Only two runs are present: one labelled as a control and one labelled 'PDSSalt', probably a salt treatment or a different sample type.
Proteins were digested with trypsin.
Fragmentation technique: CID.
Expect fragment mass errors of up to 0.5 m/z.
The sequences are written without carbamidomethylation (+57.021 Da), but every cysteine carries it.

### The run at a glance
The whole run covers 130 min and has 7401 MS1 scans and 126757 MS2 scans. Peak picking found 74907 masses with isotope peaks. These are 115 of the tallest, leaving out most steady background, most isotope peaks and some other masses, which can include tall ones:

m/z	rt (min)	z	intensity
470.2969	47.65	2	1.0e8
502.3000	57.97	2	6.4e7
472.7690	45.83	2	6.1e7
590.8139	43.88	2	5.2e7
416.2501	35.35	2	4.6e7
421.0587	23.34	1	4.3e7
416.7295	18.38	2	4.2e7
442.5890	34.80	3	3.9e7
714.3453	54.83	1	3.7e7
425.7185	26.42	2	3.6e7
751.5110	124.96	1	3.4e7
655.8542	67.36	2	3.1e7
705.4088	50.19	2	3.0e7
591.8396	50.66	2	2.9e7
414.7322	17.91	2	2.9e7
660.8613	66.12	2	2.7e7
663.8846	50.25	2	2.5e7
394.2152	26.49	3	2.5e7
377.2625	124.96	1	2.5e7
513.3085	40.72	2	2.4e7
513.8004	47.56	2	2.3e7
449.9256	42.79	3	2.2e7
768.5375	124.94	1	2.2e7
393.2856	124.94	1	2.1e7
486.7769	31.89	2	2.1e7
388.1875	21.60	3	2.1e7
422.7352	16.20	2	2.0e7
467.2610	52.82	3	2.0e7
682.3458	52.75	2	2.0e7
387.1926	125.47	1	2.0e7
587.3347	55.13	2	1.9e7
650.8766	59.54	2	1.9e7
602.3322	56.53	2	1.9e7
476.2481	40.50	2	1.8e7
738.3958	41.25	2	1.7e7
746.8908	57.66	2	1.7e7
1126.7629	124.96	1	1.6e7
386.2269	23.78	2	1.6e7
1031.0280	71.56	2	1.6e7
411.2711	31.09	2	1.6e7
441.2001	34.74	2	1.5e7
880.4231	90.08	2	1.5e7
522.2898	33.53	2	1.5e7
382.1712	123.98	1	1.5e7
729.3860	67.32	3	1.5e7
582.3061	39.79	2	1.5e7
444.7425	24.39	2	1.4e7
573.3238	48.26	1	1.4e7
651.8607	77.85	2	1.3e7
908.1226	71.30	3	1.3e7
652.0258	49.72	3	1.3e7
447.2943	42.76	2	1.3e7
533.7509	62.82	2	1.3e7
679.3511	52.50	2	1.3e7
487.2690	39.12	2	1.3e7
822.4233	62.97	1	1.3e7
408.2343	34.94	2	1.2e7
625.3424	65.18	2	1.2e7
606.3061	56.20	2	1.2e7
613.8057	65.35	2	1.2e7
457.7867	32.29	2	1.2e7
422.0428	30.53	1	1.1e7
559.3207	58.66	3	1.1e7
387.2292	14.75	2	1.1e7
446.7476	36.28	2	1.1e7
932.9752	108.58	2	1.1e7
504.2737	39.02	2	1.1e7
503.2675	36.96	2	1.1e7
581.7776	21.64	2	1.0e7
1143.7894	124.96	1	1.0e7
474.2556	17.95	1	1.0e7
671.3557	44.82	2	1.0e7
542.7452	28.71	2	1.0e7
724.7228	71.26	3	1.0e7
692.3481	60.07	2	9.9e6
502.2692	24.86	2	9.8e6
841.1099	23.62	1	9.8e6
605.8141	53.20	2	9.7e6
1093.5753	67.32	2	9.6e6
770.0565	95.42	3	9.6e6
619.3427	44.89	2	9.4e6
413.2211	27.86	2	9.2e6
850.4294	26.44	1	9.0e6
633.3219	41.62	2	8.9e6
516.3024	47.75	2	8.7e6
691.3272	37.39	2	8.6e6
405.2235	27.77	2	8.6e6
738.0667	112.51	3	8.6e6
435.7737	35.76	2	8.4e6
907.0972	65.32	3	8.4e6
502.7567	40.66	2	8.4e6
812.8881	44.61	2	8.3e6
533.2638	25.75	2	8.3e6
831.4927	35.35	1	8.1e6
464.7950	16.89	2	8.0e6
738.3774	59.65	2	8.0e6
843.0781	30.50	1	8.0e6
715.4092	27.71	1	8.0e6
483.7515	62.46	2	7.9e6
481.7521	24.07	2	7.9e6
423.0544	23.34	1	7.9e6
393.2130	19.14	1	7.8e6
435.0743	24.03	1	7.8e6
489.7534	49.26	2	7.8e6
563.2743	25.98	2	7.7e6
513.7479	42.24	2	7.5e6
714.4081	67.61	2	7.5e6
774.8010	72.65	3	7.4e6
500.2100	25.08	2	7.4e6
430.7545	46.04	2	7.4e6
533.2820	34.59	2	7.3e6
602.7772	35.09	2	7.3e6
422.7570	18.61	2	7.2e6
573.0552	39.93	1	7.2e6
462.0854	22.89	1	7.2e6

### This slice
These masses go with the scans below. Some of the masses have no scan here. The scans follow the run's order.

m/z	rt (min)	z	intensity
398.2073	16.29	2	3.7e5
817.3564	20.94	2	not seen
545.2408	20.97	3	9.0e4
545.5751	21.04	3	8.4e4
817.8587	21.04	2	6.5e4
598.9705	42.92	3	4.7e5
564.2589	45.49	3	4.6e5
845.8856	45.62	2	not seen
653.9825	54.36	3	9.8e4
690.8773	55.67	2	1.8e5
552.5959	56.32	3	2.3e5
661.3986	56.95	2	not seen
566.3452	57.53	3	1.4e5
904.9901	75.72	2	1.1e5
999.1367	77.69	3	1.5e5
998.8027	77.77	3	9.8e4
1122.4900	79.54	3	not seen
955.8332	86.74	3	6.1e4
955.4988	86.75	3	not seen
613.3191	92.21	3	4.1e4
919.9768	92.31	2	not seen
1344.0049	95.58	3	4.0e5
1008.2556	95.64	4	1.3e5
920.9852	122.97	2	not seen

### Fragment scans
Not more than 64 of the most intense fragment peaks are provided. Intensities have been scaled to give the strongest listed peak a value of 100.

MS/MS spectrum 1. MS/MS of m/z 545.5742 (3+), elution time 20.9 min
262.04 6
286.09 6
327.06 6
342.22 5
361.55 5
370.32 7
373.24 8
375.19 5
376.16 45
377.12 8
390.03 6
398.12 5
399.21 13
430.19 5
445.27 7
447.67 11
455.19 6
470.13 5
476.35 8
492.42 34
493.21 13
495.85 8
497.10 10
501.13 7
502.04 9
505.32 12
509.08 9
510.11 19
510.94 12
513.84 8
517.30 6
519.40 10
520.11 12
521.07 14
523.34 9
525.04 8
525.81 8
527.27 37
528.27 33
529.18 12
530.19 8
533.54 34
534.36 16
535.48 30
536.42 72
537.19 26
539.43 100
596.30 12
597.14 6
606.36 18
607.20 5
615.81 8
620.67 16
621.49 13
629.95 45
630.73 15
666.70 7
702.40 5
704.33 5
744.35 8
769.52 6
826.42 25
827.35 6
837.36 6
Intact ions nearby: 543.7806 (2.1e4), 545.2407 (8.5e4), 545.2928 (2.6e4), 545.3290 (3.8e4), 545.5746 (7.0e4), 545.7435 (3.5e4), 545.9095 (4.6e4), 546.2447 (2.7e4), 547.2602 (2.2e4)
Fragment assignments:
376.16	y4
377.12	y4+i
399.21	y9^2
447.67	b8^2
476.35	b9^2
520.11	b10^2
596.30	y6
597.14	y6+i
629.95	b12^2
837.36	b7
Suggested sequence: KTEEEGYGGSGYGSGR as its M+1 isotope (confidence 99%)

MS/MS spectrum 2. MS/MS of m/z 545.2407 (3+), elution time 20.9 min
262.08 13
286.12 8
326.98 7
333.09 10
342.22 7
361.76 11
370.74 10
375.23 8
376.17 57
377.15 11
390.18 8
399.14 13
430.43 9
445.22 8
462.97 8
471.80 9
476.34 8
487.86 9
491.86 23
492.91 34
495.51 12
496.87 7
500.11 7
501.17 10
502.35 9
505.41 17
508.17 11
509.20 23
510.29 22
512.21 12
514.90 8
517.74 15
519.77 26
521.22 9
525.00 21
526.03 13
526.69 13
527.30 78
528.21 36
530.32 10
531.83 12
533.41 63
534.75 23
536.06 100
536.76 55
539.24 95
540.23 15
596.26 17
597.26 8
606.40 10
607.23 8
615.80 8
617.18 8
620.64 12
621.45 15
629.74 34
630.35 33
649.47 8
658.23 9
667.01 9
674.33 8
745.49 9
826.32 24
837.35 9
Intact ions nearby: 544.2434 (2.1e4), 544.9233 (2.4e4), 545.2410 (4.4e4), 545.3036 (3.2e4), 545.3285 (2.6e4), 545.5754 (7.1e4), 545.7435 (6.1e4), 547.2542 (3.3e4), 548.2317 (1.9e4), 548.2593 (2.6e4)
Fragment assignments:
370.74	y8^2
376.17	y4
377.15	y4+i
390.18	y9-H2O^2
399.14	y9^2
476.34	b9^2
500.11	y11-H2O^2
509.20	y11^2
519.77	b10^2
521.22	y5-H2O
539.24	y5
540.23	y5+i
596.26	y6
597.26	y6+i
617.18	b5
629.74	b12^2
649.47	b13-H2O^2
658.23	b13^2
674.33	b6
837.35	b7
Suggested sequence: KTEEEGYGGSGYGSGR (confidence 99%)

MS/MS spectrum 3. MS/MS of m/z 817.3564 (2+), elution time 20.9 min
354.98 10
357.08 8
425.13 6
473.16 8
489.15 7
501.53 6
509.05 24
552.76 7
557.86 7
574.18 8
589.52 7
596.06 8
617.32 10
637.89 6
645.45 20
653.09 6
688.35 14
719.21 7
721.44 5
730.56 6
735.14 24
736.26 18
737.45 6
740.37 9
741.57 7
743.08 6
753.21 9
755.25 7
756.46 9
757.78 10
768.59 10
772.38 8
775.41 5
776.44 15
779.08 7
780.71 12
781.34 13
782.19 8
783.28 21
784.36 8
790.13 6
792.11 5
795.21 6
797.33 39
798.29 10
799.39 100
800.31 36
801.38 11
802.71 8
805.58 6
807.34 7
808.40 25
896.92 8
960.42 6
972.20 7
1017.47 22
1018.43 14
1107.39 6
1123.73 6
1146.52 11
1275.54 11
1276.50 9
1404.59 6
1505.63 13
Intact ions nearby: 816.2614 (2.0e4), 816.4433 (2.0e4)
Fragment assignments:
617.32	b5
740.37	y8
797.33	y9
798.29	y9+i
808.40	parent-H2O^2
960.42	y10
1017.47	y11
1018.43	y11+i
1146.52	y12
1275.54	y13
1276.50	y13+i
1404.59	y14
1505.63	y15
Suggested sequence: KTEEEGYGGSGYGSGR (confidence 99%)

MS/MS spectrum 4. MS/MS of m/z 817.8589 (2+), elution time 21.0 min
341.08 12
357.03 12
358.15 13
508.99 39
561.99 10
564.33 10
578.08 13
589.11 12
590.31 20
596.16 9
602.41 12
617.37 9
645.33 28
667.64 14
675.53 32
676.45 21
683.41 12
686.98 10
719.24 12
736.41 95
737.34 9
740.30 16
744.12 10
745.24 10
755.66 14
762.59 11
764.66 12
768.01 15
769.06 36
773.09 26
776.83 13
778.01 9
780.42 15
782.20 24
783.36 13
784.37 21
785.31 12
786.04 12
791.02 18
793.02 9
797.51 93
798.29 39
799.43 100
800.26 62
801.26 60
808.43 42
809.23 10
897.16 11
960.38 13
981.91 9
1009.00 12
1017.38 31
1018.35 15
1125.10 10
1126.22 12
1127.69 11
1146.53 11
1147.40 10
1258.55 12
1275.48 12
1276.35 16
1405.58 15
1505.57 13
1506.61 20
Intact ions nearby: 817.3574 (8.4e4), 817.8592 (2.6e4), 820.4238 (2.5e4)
Fragment assignments:
341.08	b3-H2O
358.15	y4-H2O
508.99	y11^2
589.11	a5
596.16	y6
617.37	b5
683.41	y7
740.30	y8
797.51	y9
808.43	parent-H2O^2
960.38	y10
1017.38	y11
1018.35	y11+i
1146.53	y12
1258.55	b12
1275.48	y13
1505.57	y15
Suggested sequence: KTEEEGYGGSGYGSGR as its M+1 isotope (confidence 99%)

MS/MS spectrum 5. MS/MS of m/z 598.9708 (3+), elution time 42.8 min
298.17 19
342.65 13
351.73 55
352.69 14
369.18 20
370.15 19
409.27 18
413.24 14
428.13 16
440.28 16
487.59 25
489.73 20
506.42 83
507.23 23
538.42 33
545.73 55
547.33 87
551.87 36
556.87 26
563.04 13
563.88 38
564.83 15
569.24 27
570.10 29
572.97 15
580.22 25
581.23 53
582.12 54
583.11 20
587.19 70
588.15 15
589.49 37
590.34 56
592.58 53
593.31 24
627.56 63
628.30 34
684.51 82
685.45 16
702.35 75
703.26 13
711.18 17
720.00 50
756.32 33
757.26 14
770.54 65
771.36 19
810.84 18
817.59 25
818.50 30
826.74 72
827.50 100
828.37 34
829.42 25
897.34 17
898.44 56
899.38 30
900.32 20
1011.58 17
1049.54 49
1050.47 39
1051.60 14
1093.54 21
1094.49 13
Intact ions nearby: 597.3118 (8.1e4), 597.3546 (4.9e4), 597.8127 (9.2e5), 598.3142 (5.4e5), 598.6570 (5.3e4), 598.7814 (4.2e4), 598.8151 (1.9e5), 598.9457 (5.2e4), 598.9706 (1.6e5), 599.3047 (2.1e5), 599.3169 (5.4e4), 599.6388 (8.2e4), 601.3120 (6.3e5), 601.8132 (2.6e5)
Fragment assignments:
409.27	y7^2
428.13	b5
489.73	b11^2
547.33	b12^2
551.87	y16^3
556.87	y10^2
592.58	y11^2
593.31	parent-H2O^3
684.51	y13^2
702.35	y6
703.26	y6+i
711.18	b15^2 or y14-H2O^2
720.00	y14^2
770.54	y15^2
810.84	b17^2
826.74	y16^2
1093.54	b12
1094.49	b12+i
Suggested sequence: AALTALAAHASDPTEAER (confidence 99%)

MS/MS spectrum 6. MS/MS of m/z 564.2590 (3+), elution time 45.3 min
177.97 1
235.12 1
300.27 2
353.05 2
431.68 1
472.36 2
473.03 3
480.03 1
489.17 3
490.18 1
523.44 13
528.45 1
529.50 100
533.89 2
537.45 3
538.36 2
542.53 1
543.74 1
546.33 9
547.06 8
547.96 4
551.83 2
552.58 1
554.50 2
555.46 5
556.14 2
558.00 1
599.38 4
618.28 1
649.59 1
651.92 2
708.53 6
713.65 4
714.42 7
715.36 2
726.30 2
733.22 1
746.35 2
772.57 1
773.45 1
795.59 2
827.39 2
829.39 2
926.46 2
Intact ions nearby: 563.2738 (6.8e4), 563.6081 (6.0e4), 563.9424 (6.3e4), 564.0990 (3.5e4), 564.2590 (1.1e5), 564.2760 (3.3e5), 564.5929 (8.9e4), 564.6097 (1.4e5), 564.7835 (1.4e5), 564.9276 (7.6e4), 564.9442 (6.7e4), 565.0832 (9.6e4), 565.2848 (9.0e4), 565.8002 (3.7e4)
Fragment assignments:
489.17	b8^2
529.50	y13-H2O^3
537.45	y9^2
546.33	b9^2
599.38	y5
708.53	b12^2
714.42	y6
Suggested sequence: SYHMVDEDDPILEK (confidence 99%)

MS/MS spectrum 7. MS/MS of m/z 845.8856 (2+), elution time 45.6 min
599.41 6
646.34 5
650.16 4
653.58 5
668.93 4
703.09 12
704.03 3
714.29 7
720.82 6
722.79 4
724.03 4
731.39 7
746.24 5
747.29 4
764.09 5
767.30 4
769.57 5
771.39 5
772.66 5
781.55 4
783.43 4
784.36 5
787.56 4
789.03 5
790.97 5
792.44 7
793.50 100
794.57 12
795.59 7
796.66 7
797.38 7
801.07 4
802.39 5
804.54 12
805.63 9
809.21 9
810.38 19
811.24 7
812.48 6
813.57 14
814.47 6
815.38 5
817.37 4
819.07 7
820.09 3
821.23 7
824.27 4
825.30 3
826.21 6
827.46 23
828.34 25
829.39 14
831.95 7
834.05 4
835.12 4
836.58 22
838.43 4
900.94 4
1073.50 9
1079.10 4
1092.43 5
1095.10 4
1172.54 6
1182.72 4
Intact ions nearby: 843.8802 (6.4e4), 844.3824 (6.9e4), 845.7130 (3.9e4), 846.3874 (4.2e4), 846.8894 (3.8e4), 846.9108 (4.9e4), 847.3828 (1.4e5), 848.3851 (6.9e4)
Fragment assignments:
599.41	y5
714.29	y6
793.50	y13-H2O^2
1073.50	y9
1092.43	b9
1172.54	y10
Suggested sequence: SYHMVDEDDPILEK (confidence 98%)

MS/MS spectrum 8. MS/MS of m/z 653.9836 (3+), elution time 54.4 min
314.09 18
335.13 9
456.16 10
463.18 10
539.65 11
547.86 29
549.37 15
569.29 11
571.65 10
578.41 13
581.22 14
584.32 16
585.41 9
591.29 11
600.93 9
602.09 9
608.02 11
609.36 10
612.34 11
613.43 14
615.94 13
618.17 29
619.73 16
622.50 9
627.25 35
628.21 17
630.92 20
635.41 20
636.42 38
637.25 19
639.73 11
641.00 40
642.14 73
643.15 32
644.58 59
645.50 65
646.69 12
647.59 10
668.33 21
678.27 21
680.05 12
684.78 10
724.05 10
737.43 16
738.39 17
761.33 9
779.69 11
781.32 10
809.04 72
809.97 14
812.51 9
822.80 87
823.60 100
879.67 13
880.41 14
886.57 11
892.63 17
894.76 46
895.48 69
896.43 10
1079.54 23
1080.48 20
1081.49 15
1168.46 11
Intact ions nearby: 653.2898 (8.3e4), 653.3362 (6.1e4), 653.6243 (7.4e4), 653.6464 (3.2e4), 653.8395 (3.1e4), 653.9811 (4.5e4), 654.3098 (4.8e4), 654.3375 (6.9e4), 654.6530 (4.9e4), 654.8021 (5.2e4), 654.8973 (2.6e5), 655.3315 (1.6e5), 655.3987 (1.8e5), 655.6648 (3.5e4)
Fragment assignments: none
Suggested sequence: unknown

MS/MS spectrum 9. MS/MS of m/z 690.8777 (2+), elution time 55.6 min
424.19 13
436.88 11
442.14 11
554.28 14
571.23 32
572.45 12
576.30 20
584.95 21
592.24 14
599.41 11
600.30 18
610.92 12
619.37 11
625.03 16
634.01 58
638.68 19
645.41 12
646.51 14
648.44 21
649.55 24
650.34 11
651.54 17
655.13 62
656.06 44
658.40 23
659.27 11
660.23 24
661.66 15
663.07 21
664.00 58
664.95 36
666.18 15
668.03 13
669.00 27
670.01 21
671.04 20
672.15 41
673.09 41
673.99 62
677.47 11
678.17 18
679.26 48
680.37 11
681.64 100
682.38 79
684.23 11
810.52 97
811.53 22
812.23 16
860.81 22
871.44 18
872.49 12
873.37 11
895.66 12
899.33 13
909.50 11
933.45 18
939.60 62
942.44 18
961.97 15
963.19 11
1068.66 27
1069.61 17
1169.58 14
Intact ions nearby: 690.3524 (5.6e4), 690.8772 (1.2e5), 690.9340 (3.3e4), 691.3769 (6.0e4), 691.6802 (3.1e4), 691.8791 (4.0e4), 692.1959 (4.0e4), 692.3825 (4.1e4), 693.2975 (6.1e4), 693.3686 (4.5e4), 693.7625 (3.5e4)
Fragment assignments:
424.19	b4-H2O
442.14	b4
554.28	b5-NH3
571.23	b5
600.30	y6
634.01	y12^2
681.64	parent-H2O^2
810.52	y8
811.53	y8+i
909.50	b9
939.60	y9
1068.66	y10
1069.61	y10+i
1169.58	y11
Suggested sequence: NPTEEPLGAALLR (confidence 99%)

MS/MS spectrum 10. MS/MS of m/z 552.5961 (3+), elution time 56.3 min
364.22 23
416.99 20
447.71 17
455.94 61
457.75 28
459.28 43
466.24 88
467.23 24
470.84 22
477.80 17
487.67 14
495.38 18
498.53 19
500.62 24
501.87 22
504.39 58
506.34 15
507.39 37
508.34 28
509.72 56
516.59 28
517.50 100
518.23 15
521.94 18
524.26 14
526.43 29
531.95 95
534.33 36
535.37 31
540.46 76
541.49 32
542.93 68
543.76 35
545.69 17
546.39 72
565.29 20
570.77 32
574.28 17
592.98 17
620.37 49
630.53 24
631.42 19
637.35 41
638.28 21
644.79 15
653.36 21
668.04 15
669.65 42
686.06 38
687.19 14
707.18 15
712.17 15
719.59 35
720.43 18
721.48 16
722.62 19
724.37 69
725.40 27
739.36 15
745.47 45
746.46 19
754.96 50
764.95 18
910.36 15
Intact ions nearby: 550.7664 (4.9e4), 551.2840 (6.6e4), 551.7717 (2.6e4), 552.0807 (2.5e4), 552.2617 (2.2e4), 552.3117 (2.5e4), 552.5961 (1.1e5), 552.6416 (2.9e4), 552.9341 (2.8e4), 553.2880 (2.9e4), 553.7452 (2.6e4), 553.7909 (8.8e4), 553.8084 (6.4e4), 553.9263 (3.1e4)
Fragment assignments:
455.94	y7^2
466.24	b7^2
509.72	b8^2 or y12^3
546.39	parent-H2O^3
574.28	b9^2
637.35	y5
638.28	y5+i
686.06	y11^2
724.37	y6
725.40	y6+i
754.96	b12^2
910.36	y7
Suggested sequence: QRDETDWSEIFTK as its M+1 isotope (confidence 98%)

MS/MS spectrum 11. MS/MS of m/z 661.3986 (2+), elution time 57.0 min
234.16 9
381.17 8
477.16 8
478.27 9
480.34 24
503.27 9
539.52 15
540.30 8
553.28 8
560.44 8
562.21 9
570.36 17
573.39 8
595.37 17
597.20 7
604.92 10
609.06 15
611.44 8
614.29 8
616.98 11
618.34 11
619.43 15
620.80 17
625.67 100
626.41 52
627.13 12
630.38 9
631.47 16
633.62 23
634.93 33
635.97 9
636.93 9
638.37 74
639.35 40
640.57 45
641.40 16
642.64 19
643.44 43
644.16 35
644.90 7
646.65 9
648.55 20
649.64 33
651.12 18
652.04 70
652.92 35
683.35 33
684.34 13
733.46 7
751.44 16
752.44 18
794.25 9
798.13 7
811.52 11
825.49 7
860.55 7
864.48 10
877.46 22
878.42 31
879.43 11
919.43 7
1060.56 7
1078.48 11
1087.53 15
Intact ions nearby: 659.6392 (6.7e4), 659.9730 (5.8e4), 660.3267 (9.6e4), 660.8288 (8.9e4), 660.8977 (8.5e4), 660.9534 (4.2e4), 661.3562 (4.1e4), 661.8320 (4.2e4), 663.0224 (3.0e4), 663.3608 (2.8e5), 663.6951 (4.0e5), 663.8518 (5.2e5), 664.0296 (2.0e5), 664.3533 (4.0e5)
Fragment assignments:
234.16	y2
553.28	b6-NH3
570.36	b6
638.37	y6
639.35	y6+i
652.04	parent-H2O^2
683.35	b7
684.34	b7+i
733.46	y7-H2O
751.44	y7
860.55	b9-NH3
864.48	y8
877.46	b9
1087.53	b11
Suggested sequence: GLASQILPPPISK as its M+1 isotope (confidence 99%)

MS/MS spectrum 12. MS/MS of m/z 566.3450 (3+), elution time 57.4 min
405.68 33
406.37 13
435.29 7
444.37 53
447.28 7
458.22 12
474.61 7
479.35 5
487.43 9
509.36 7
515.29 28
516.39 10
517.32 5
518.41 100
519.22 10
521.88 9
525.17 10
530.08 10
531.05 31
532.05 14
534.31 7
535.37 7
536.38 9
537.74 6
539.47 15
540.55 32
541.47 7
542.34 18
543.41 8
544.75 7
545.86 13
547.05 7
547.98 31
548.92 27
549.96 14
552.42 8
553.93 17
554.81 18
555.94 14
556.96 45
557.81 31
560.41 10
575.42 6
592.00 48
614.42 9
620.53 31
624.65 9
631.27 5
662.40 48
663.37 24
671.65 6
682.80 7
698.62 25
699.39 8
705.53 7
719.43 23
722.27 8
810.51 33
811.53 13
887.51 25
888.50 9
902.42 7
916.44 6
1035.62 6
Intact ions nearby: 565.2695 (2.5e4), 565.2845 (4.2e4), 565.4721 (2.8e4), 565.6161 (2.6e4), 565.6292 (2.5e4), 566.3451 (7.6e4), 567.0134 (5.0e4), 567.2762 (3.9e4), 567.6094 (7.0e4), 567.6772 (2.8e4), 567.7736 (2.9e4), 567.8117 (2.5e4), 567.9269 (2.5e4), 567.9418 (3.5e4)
Fragment assignments:
405.68	y8^2
435.29	b9-H2O^2
444.37	b9^2
458.22	y4
515.29	y5
516.39	y5+i
518.41	y11^2
542.34	b11^2
560.41	parent-H2O^3
592.00	b12^2
614.42	y6
620.53	b13^2
662.40	b6
663.37	b6+i
705.53	b15^2
810.51	y8
811.53	y8+i
887.51	b9
888.50	b9+i
1035.62	y11
Suggested sequence: RPPPTIPGAPVVGGLLR (confidence 99%)

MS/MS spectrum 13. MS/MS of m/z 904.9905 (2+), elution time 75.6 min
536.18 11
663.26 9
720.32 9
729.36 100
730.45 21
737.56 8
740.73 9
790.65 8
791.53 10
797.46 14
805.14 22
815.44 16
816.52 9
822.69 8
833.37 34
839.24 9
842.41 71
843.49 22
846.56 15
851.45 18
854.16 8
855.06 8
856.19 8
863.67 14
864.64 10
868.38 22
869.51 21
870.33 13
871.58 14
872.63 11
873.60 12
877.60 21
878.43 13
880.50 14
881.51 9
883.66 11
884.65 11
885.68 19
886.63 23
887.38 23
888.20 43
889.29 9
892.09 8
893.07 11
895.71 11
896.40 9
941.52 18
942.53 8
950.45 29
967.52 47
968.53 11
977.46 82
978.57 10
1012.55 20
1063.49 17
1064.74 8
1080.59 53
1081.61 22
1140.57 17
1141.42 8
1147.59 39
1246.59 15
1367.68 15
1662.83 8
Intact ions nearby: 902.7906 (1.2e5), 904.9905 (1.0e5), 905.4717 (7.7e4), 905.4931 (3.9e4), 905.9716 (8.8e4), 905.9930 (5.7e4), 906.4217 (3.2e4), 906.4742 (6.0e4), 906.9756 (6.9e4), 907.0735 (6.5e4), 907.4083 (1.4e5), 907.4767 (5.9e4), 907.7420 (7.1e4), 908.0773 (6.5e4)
Fragment assignments:
729.36	y7
730.45	y7+i
790.65	y15^2
797.46	b7
842.41	y8
843.49	y8+i
851.45	b8-NH3
868.38	b8
941.52	y9
942.53	y9+i
950.45	b9-NH3
967.52	b9
968.53	b9+i
1012.55	y10
1063.49	b10-NH3
1080.59	b10
1081.61	b10+i
1140.57	y11
1141.42	y11+i
1367.68	y13
1662.83	b16
Suggested sequence: DNVINLQAVLPDGDVVK (confidence 99%)

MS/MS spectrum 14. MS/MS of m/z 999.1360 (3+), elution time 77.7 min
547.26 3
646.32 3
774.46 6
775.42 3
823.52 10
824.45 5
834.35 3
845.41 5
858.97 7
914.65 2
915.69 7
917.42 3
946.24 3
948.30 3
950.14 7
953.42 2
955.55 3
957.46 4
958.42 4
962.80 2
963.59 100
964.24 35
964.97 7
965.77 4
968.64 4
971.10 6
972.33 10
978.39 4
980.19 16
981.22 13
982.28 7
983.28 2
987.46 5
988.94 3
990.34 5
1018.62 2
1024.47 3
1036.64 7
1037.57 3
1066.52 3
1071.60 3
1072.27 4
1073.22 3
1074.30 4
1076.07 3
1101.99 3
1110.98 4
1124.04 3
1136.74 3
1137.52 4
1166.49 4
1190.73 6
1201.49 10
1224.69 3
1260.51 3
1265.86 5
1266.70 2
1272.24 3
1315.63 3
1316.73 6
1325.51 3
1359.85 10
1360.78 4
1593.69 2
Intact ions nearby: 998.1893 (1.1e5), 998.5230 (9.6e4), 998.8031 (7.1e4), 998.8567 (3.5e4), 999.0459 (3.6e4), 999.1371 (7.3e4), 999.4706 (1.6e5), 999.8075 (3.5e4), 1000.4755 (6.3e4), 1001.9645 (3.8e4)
Fragment assignments:
547.26	y5
646.32	y6
774.46	y8
775.42	y8+i
823.52	y16^2
834.35	b7-H2O
845.41	y9
858.97	y17^2
915.69	y18^2
958.42	y10
980.19	y19^2
1072.27	y21^2
1110.98	b20^2
1136.74	y22^2
1201.49	y23^2
1224.69	b23^2
1359.85	y26^2
Suggested sequence: EFSTEEEAIELANDTHYGLAGAVISGDR as its M+1 isotope (confidence 99%)

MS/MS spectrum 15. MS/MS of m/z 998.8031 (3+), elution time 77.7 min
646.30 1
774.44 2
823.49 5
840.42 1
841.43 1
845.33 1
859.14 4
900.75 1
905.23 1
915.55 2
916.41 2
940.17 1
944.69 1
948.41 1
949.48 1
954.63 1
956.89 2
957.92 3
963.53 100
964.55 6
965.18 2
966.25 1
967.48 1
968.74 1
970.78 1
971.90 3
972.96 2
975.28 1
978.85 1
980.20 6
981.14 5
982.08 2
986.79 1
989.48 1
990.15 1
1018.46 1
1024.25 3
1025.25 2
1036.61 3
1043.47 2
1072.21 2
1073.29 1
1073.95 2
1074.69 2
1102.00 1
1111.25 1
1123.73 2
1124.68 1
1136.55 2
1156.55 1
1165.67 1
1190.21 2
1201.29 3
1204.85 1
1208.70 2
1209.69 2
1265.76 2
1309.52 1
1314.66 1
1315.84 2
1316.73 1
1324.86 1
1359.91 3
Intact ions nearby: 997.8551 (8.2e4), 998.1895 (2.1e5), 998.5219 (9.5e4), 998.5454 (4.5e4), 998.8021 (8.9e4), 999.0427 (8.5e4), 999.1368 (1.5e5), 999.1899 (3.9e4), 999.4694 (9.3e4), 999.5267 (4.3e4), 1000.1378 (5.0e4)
Fragment assignments:
823.49	y16^2
859.14	y17^2
915.55	y18^2
980.20	y19^2
1136.55	y22^2
1201.29	y23^2
1315.84	y13
1316.73	y13+i
1359.91	y26^2
Suggested sequence: EFSTEEEAIELANDTHYGLAGAVISGDR (confidence 99%)

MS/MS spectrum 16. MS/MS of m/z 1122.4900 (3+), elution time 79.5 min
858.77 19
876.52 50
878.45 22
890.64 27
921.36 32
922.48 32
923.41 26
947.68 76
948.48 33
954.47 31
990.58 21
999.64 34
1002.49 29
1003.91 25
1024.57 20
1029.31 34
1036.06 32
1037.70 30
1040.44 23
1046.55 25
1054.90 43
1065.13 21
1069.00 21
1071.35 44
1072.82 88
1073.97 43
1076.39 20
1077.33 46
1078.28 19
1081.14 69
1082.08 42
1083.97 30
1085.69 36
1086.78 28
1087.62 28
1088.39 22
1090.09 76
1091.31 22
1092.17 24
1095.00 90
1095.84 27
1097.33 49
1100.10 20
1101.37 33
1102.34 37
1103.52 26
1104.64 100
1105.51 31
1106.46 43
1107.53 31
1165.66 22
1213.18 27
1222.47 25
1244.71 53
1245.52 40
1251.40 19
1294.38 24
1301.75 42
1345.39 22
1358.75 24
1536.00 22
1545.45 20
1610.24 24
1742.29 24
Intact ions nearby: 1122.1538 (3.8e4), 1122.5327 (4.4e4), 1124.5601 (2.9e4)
Fragment assignments:
876.52	b8
921.36	y7
947.68	b9
948.48	b9+i
954.47	y16^2
1036.06	y17^2
1071.35	y18^2
1165.66	b21^2
1213.18	b22-H2O^2
1222.47	b11 or b22^2
1244.71	y21^2
1536.00	b27^2
Suggested sequence: YAQESALLACDAYEGVEQDDTLGDEYYFK as its M+2 isotope (confidence 90%)

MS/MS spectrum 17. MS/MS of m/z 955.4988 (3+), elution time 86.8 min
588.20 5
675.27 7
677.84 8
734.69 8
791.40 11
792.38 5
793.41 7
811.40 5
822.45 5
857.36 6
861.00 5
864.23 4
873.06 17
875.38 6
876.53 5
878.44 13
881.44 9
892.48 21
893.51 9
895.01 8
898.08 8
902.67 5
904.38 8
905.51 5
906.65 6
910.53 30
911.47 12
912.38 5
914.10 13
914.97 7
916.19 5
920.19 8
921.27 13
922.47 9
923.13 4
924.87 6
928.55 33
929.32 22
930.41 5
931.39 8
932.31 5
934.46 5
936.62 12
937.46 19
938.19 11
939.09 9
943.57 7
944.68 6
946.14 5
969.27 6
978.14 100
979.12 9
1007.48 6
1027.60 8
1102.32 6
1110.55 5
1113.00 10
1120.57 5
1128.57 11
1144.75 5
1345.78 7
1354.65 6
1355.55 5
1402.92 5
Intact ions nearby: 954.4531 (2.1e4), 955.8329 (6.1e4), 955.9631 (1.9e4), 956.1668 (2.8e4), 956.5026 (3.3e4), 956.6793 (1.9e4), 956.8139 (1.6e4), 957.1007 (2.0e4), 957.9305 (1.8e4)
Fragment assignments:
588.20	y5
675.27	y6
677.84	y12^2
791.40	y14^2
793.41	b8-H2O
811.40	b8
822.45	y7
873.06	y15^2
892.48	b9-H2O
893.51	b9-H2O+i
910.53	b9
911.47	b9+i
978.14	y17^2
1027.60	y18^2
1113.00	y20^2
1120.57	b11
1345.78	b25^2
1354.65	y12
1355.55	y12+i
Suggested sequence: TLPTVEGLVPIYINPYSGQFSGENIR (confidence 90%)

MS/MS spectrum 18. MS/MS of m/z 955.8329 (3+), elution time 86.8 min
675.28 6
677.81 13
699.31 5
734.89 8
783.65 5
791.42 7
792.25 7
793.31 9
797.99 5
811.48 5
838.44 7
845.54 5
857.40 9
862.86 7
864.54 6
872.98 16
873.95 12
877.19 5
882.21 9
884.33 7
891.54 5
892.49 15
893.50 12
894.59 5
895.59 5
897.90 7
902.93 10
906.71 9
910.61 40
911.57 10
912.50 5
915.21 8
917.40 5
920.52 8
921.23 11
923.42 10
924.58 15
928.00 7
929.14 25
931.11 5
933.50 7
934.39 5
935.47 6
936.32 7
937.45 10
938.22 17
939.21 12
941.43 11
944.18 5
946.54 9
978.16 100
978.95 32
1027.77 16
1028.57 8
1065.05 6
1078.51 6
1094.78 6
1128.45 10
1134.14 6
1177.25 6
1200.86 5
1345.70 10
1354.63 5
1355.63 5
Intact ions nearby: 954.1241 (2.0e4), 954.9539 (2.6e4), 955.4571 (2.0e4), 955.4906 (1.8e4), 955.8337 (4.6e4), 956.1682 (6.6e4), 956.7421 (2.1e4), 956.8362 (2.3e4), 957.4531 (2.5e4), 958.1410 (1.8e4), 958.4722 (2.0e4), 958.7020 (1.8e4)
Fragment assignments:
675.28	y6
677.81	y12^2
734.89	y13^2
791.42	y14^2
811.48	b8
872.98	y15^2
892.49	b9-H2O
910.61	b9
911.57	b9+i
978.16	y17^2
1027.77	y18^2
1177.25	y21^2
1345.70	b25^2
1354.63	y12
1355.63	y12+i
Suggested sequence: TLPTVEGLVPIYINPYSGQFSGENIR as its M+1 isotope (confidence 90%)

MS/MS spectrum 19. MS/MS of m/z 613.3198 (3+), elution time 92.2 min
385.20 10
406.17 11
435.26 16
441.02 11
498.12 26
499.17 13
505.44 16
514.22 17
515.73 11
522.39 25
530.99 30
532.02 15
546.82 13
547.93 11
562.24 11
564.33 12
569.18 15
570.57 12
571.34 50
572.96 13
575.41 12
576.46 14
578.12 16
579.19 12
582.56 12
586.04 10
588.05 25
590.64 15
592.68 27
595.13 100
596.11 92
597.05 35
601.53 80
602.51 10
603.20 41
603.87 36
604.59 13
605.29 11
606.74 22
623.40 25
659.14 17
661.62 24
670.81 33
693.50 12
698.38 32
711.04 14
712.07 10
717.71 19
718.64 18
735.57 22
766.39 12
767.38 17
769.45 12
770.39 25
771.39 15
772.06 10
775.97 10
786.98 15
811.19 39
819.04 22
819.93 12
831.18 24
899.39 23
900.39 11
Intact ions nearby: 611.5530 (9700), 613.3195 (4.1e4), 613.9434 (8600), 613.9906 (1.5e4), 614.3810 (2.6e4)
Fragment assignments:
385.20	b4
406.17	b8^2
435.26	y3
498.12	b5
514.22	y8^2
522.39	y4
569.18	b6
623.40	y5
670.81	y11^2
698.38	b7
770.39	y6
771.39	y6+i
775.97	b14^2
899.39	y7
900.39	y7+i
Suggested sequence: AQNALAEIQEFTSFLR (confidence 99%)

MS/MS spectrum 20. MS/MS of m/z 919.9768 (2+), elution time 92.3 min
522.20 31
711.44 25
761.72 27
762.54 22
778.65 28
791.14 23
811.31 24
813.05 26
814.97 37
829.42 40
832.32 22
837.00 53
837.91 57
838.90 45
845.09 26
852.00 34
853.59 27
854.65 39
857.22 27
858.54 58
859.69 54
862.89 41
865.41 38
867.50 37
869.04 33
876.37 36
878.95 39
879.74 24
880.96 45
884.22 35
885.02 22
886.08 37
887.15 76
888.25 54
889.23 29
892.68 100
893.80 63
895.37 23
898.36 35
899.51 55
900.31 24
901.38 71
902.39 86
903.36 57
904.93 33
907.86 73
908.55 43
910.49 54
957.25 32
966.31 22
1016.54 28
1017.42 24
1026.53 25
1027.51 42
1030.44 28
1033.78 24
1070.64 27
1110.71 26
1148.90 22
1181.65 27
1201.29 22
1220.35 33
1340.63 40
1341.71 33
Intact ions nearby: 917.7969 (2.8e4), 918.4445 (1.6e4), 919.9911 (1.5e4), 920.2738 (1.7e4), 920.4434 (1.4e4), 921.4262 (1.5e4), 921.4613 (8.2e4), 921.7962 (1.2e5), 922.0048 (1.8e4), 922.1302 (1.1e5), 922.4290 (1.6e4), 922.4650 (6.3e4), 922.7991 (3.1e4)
Fragment assignments:
522.20	y4
811.31	b8
884.22	y15^2
899.51	y7
900.31	y7+i
910.49	parent-H2O^2
1027.51	y8
1340.63	y11
1341.71	y11+i
Suggested sequence: AQNALAEIQEFTSFLR as its M+1 isotope (confidence 50%); alternatively another sequence or form (confidence 50%)

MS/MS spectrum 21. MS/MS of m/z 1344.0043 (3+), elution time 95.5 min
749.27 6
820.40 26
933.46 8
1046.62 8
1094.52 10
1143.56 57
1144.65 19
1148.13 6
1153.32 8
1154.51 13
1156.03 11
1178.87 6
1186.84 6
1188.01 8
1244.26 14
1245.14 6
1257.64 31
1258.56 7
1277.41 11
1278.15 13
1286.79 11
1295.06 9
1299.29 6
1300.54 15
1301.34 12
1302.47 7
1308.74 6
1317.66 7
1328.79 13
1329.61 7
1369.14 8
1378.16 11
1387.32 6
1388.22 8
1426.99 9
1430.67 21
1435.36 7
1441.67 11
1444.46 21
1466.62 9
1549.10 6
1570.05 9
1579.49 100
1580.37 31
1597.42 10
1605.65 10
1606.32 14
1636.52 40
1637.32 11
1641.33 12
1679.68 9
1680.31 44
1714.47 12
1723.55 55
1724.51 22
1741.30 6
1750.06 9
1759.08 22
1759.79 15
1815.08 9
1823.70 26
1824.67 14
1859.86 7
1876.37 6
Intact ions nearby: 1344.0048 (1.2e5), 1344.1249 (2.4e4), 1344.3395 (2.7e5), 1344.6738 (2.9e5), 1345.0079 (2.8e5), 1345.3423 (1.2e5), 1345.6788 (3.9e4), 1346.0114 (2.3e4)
Fragment assignments:
749.27	y7
820.40	y8
933.46	y9
1046.62	y10
1094.52	y22^2
1143.56	y11
1144.65	y11+i
1186.84	y24^2
1188.01	b23^2
1244.26	y25^2
1257.64	y12
1258.56	y12+i
1277.41	y38^3
1295.06	b26^2
1300.54	b13-NH3 or y26^2
1317.66	b13
1328.79	y13
1329.61	y13+i
1378.16	b28-H2O^2
1387.32	b28^2
1430.67	b14
1435.36	b29-H2O^2
1441.67	y14
1444.46	b29^2
1466.62	y29^2
1549.10	b31^2
1579.49	y31^2
1605.65	b32^2
1636.52	y32^2
1641.33	b33^2
1680.31	y33^2
1714.47	y34-H2O^2
1723.55	y34^2
1759.08	y35^2
1823.70	y36^2
1859.86	y19-NH3
Suggested sequence: AELAEASSNPEAFLLDALHSSGYSGALANPLIASEASISR (confidence 99%)

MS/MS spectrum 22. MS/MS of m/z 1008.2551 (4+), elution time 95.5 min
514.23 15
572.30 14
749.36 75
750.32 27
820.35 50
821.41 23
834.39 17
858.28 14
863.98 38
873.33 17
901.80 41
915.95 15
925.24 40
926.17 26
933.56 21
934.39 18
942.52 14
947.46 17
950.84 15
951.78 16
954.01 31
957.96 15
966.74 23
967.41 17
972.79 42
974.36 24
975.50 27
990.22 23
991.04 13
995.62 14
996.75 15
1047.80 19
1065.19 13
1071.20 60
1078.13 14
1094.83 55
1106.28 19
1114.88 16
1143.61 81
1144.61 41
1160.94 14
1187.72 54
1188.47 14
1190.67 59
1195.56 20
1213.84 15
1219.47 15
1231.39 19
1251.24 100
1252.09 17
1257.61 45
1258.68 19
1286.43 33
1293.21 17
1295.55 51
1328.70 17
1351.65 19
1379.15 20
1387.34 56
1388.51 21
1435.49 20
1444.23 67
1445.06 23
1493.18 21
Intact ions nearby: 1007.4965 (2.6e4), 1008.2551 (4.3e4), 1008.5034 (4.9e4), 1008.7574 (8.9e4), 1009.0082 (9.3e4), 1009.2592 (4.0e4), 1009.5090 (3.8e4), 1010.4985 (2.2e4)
The same neutral mass as scan 21, at another charge and at about the same time. The peaks in common include scan 21's b29^2, y7, y8, y9, y11, y12, y13 and y22^2.
Fragment assignments:
514.23	b5
572.30	y11^2
749.36	y7
750.32	y7+i
820.35	y8
821.41	y8+i
873.33	b9
933.56	y9
1094.83	y22^2
1106.28	b22^2
1143.61	y11
1144.61	y11+i
1187.72	b23^2
1231.39	b24^2
1257.61	y12
1258.68	y12+i
1295.55	b26^2
1328.70	y13
1351.65	b27^2
1387.34	b28^2
1444.23	b29^2
1493.18	b30^2
Suggested sequence: AELAEASSNPEAFLLDALHSSGYSGALANPLIASEASISR (confidence 90%)

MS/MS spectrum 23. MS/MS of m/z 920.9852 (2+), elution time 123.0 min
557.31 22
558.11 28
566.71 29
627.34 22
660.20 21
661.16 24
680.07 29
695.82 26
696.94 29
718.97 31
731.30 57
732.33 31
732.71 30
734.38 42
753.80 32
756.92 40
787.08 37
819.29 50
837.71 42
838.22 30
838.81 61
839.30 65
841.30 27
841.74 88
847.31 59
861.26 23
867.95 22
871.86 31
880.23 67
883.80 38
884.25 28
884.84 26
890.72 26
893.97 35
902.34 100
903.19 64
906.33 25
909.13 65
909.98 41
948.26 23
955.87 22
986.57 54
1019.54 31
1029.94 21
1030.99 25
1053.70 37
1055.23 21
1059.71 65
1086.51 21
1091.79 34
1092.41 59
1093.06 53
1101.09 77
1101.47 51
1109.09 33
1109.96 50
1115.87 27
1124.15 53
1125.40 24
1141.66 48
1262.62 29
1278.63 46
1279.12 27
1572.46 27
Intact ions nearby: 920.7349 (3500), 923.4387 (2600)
Fragment assignments: none
Suggested sequence: none found

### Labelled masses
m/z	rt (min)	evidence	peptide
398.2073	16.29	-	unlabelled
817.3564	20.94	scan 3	KTEEEGYGGSGYGSGR
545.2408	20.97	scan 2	KTEEEGYGGSGYGSGR
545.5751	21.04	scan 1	KTEEEGYGGSGYGSGR as its M+1 isotope
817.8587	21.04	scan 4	KTEEEGYGGSGYGSGR as its M+1 isotope
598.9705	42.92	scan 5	AALTALAAHASDPTEAER
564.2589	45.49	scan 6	SYHMVDEDDPILEK
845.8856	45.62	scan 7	SYHMVDEDDPILEK
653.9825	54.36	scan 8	unlabelled
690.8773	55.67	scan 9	NPTEEPLGAALLR
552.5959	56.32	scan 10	QRDETDWSEIFTK as its M+1 isotope
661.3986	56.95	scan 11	GLASQILPPPISK as its M+1 isotope
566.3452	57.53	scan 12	RPPPTIPGAPVVGGLLR
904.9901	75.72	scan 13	DNVINLQAVLPDGDVVK
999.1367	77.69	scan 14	EFSTEEEAIELANDTHYGLAGAVISGDR as its M+1 isotope
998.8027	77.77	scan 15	EFSTEEEAIELANDTHYGLAGAVISGDR
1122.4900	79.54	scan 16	YAQESALLACDAYEGVEQDDTLGDEYYFK as its M+2 isotope
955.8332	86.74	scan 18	TLPTVEGLVPIYINPYSGQFSGENIR as its M+1 isotope
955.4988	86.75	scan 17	TLPTVEGLVPIYINPYSGQFSGENIR
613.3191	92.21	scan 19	AQNALAEIQEFTSFLR
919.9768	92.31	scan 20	AQNALAEIQEFTSFLR as its M+1 isotope (uncertain)
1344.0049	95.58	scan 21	AELAEASSNPEAFLLDALHSSGYSGALANPLIASEASISR
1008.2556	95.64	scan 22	AELAEASSNPEAFLLDALHSSGYSGALANPLIASEASISR
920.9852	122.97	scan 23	unlabelled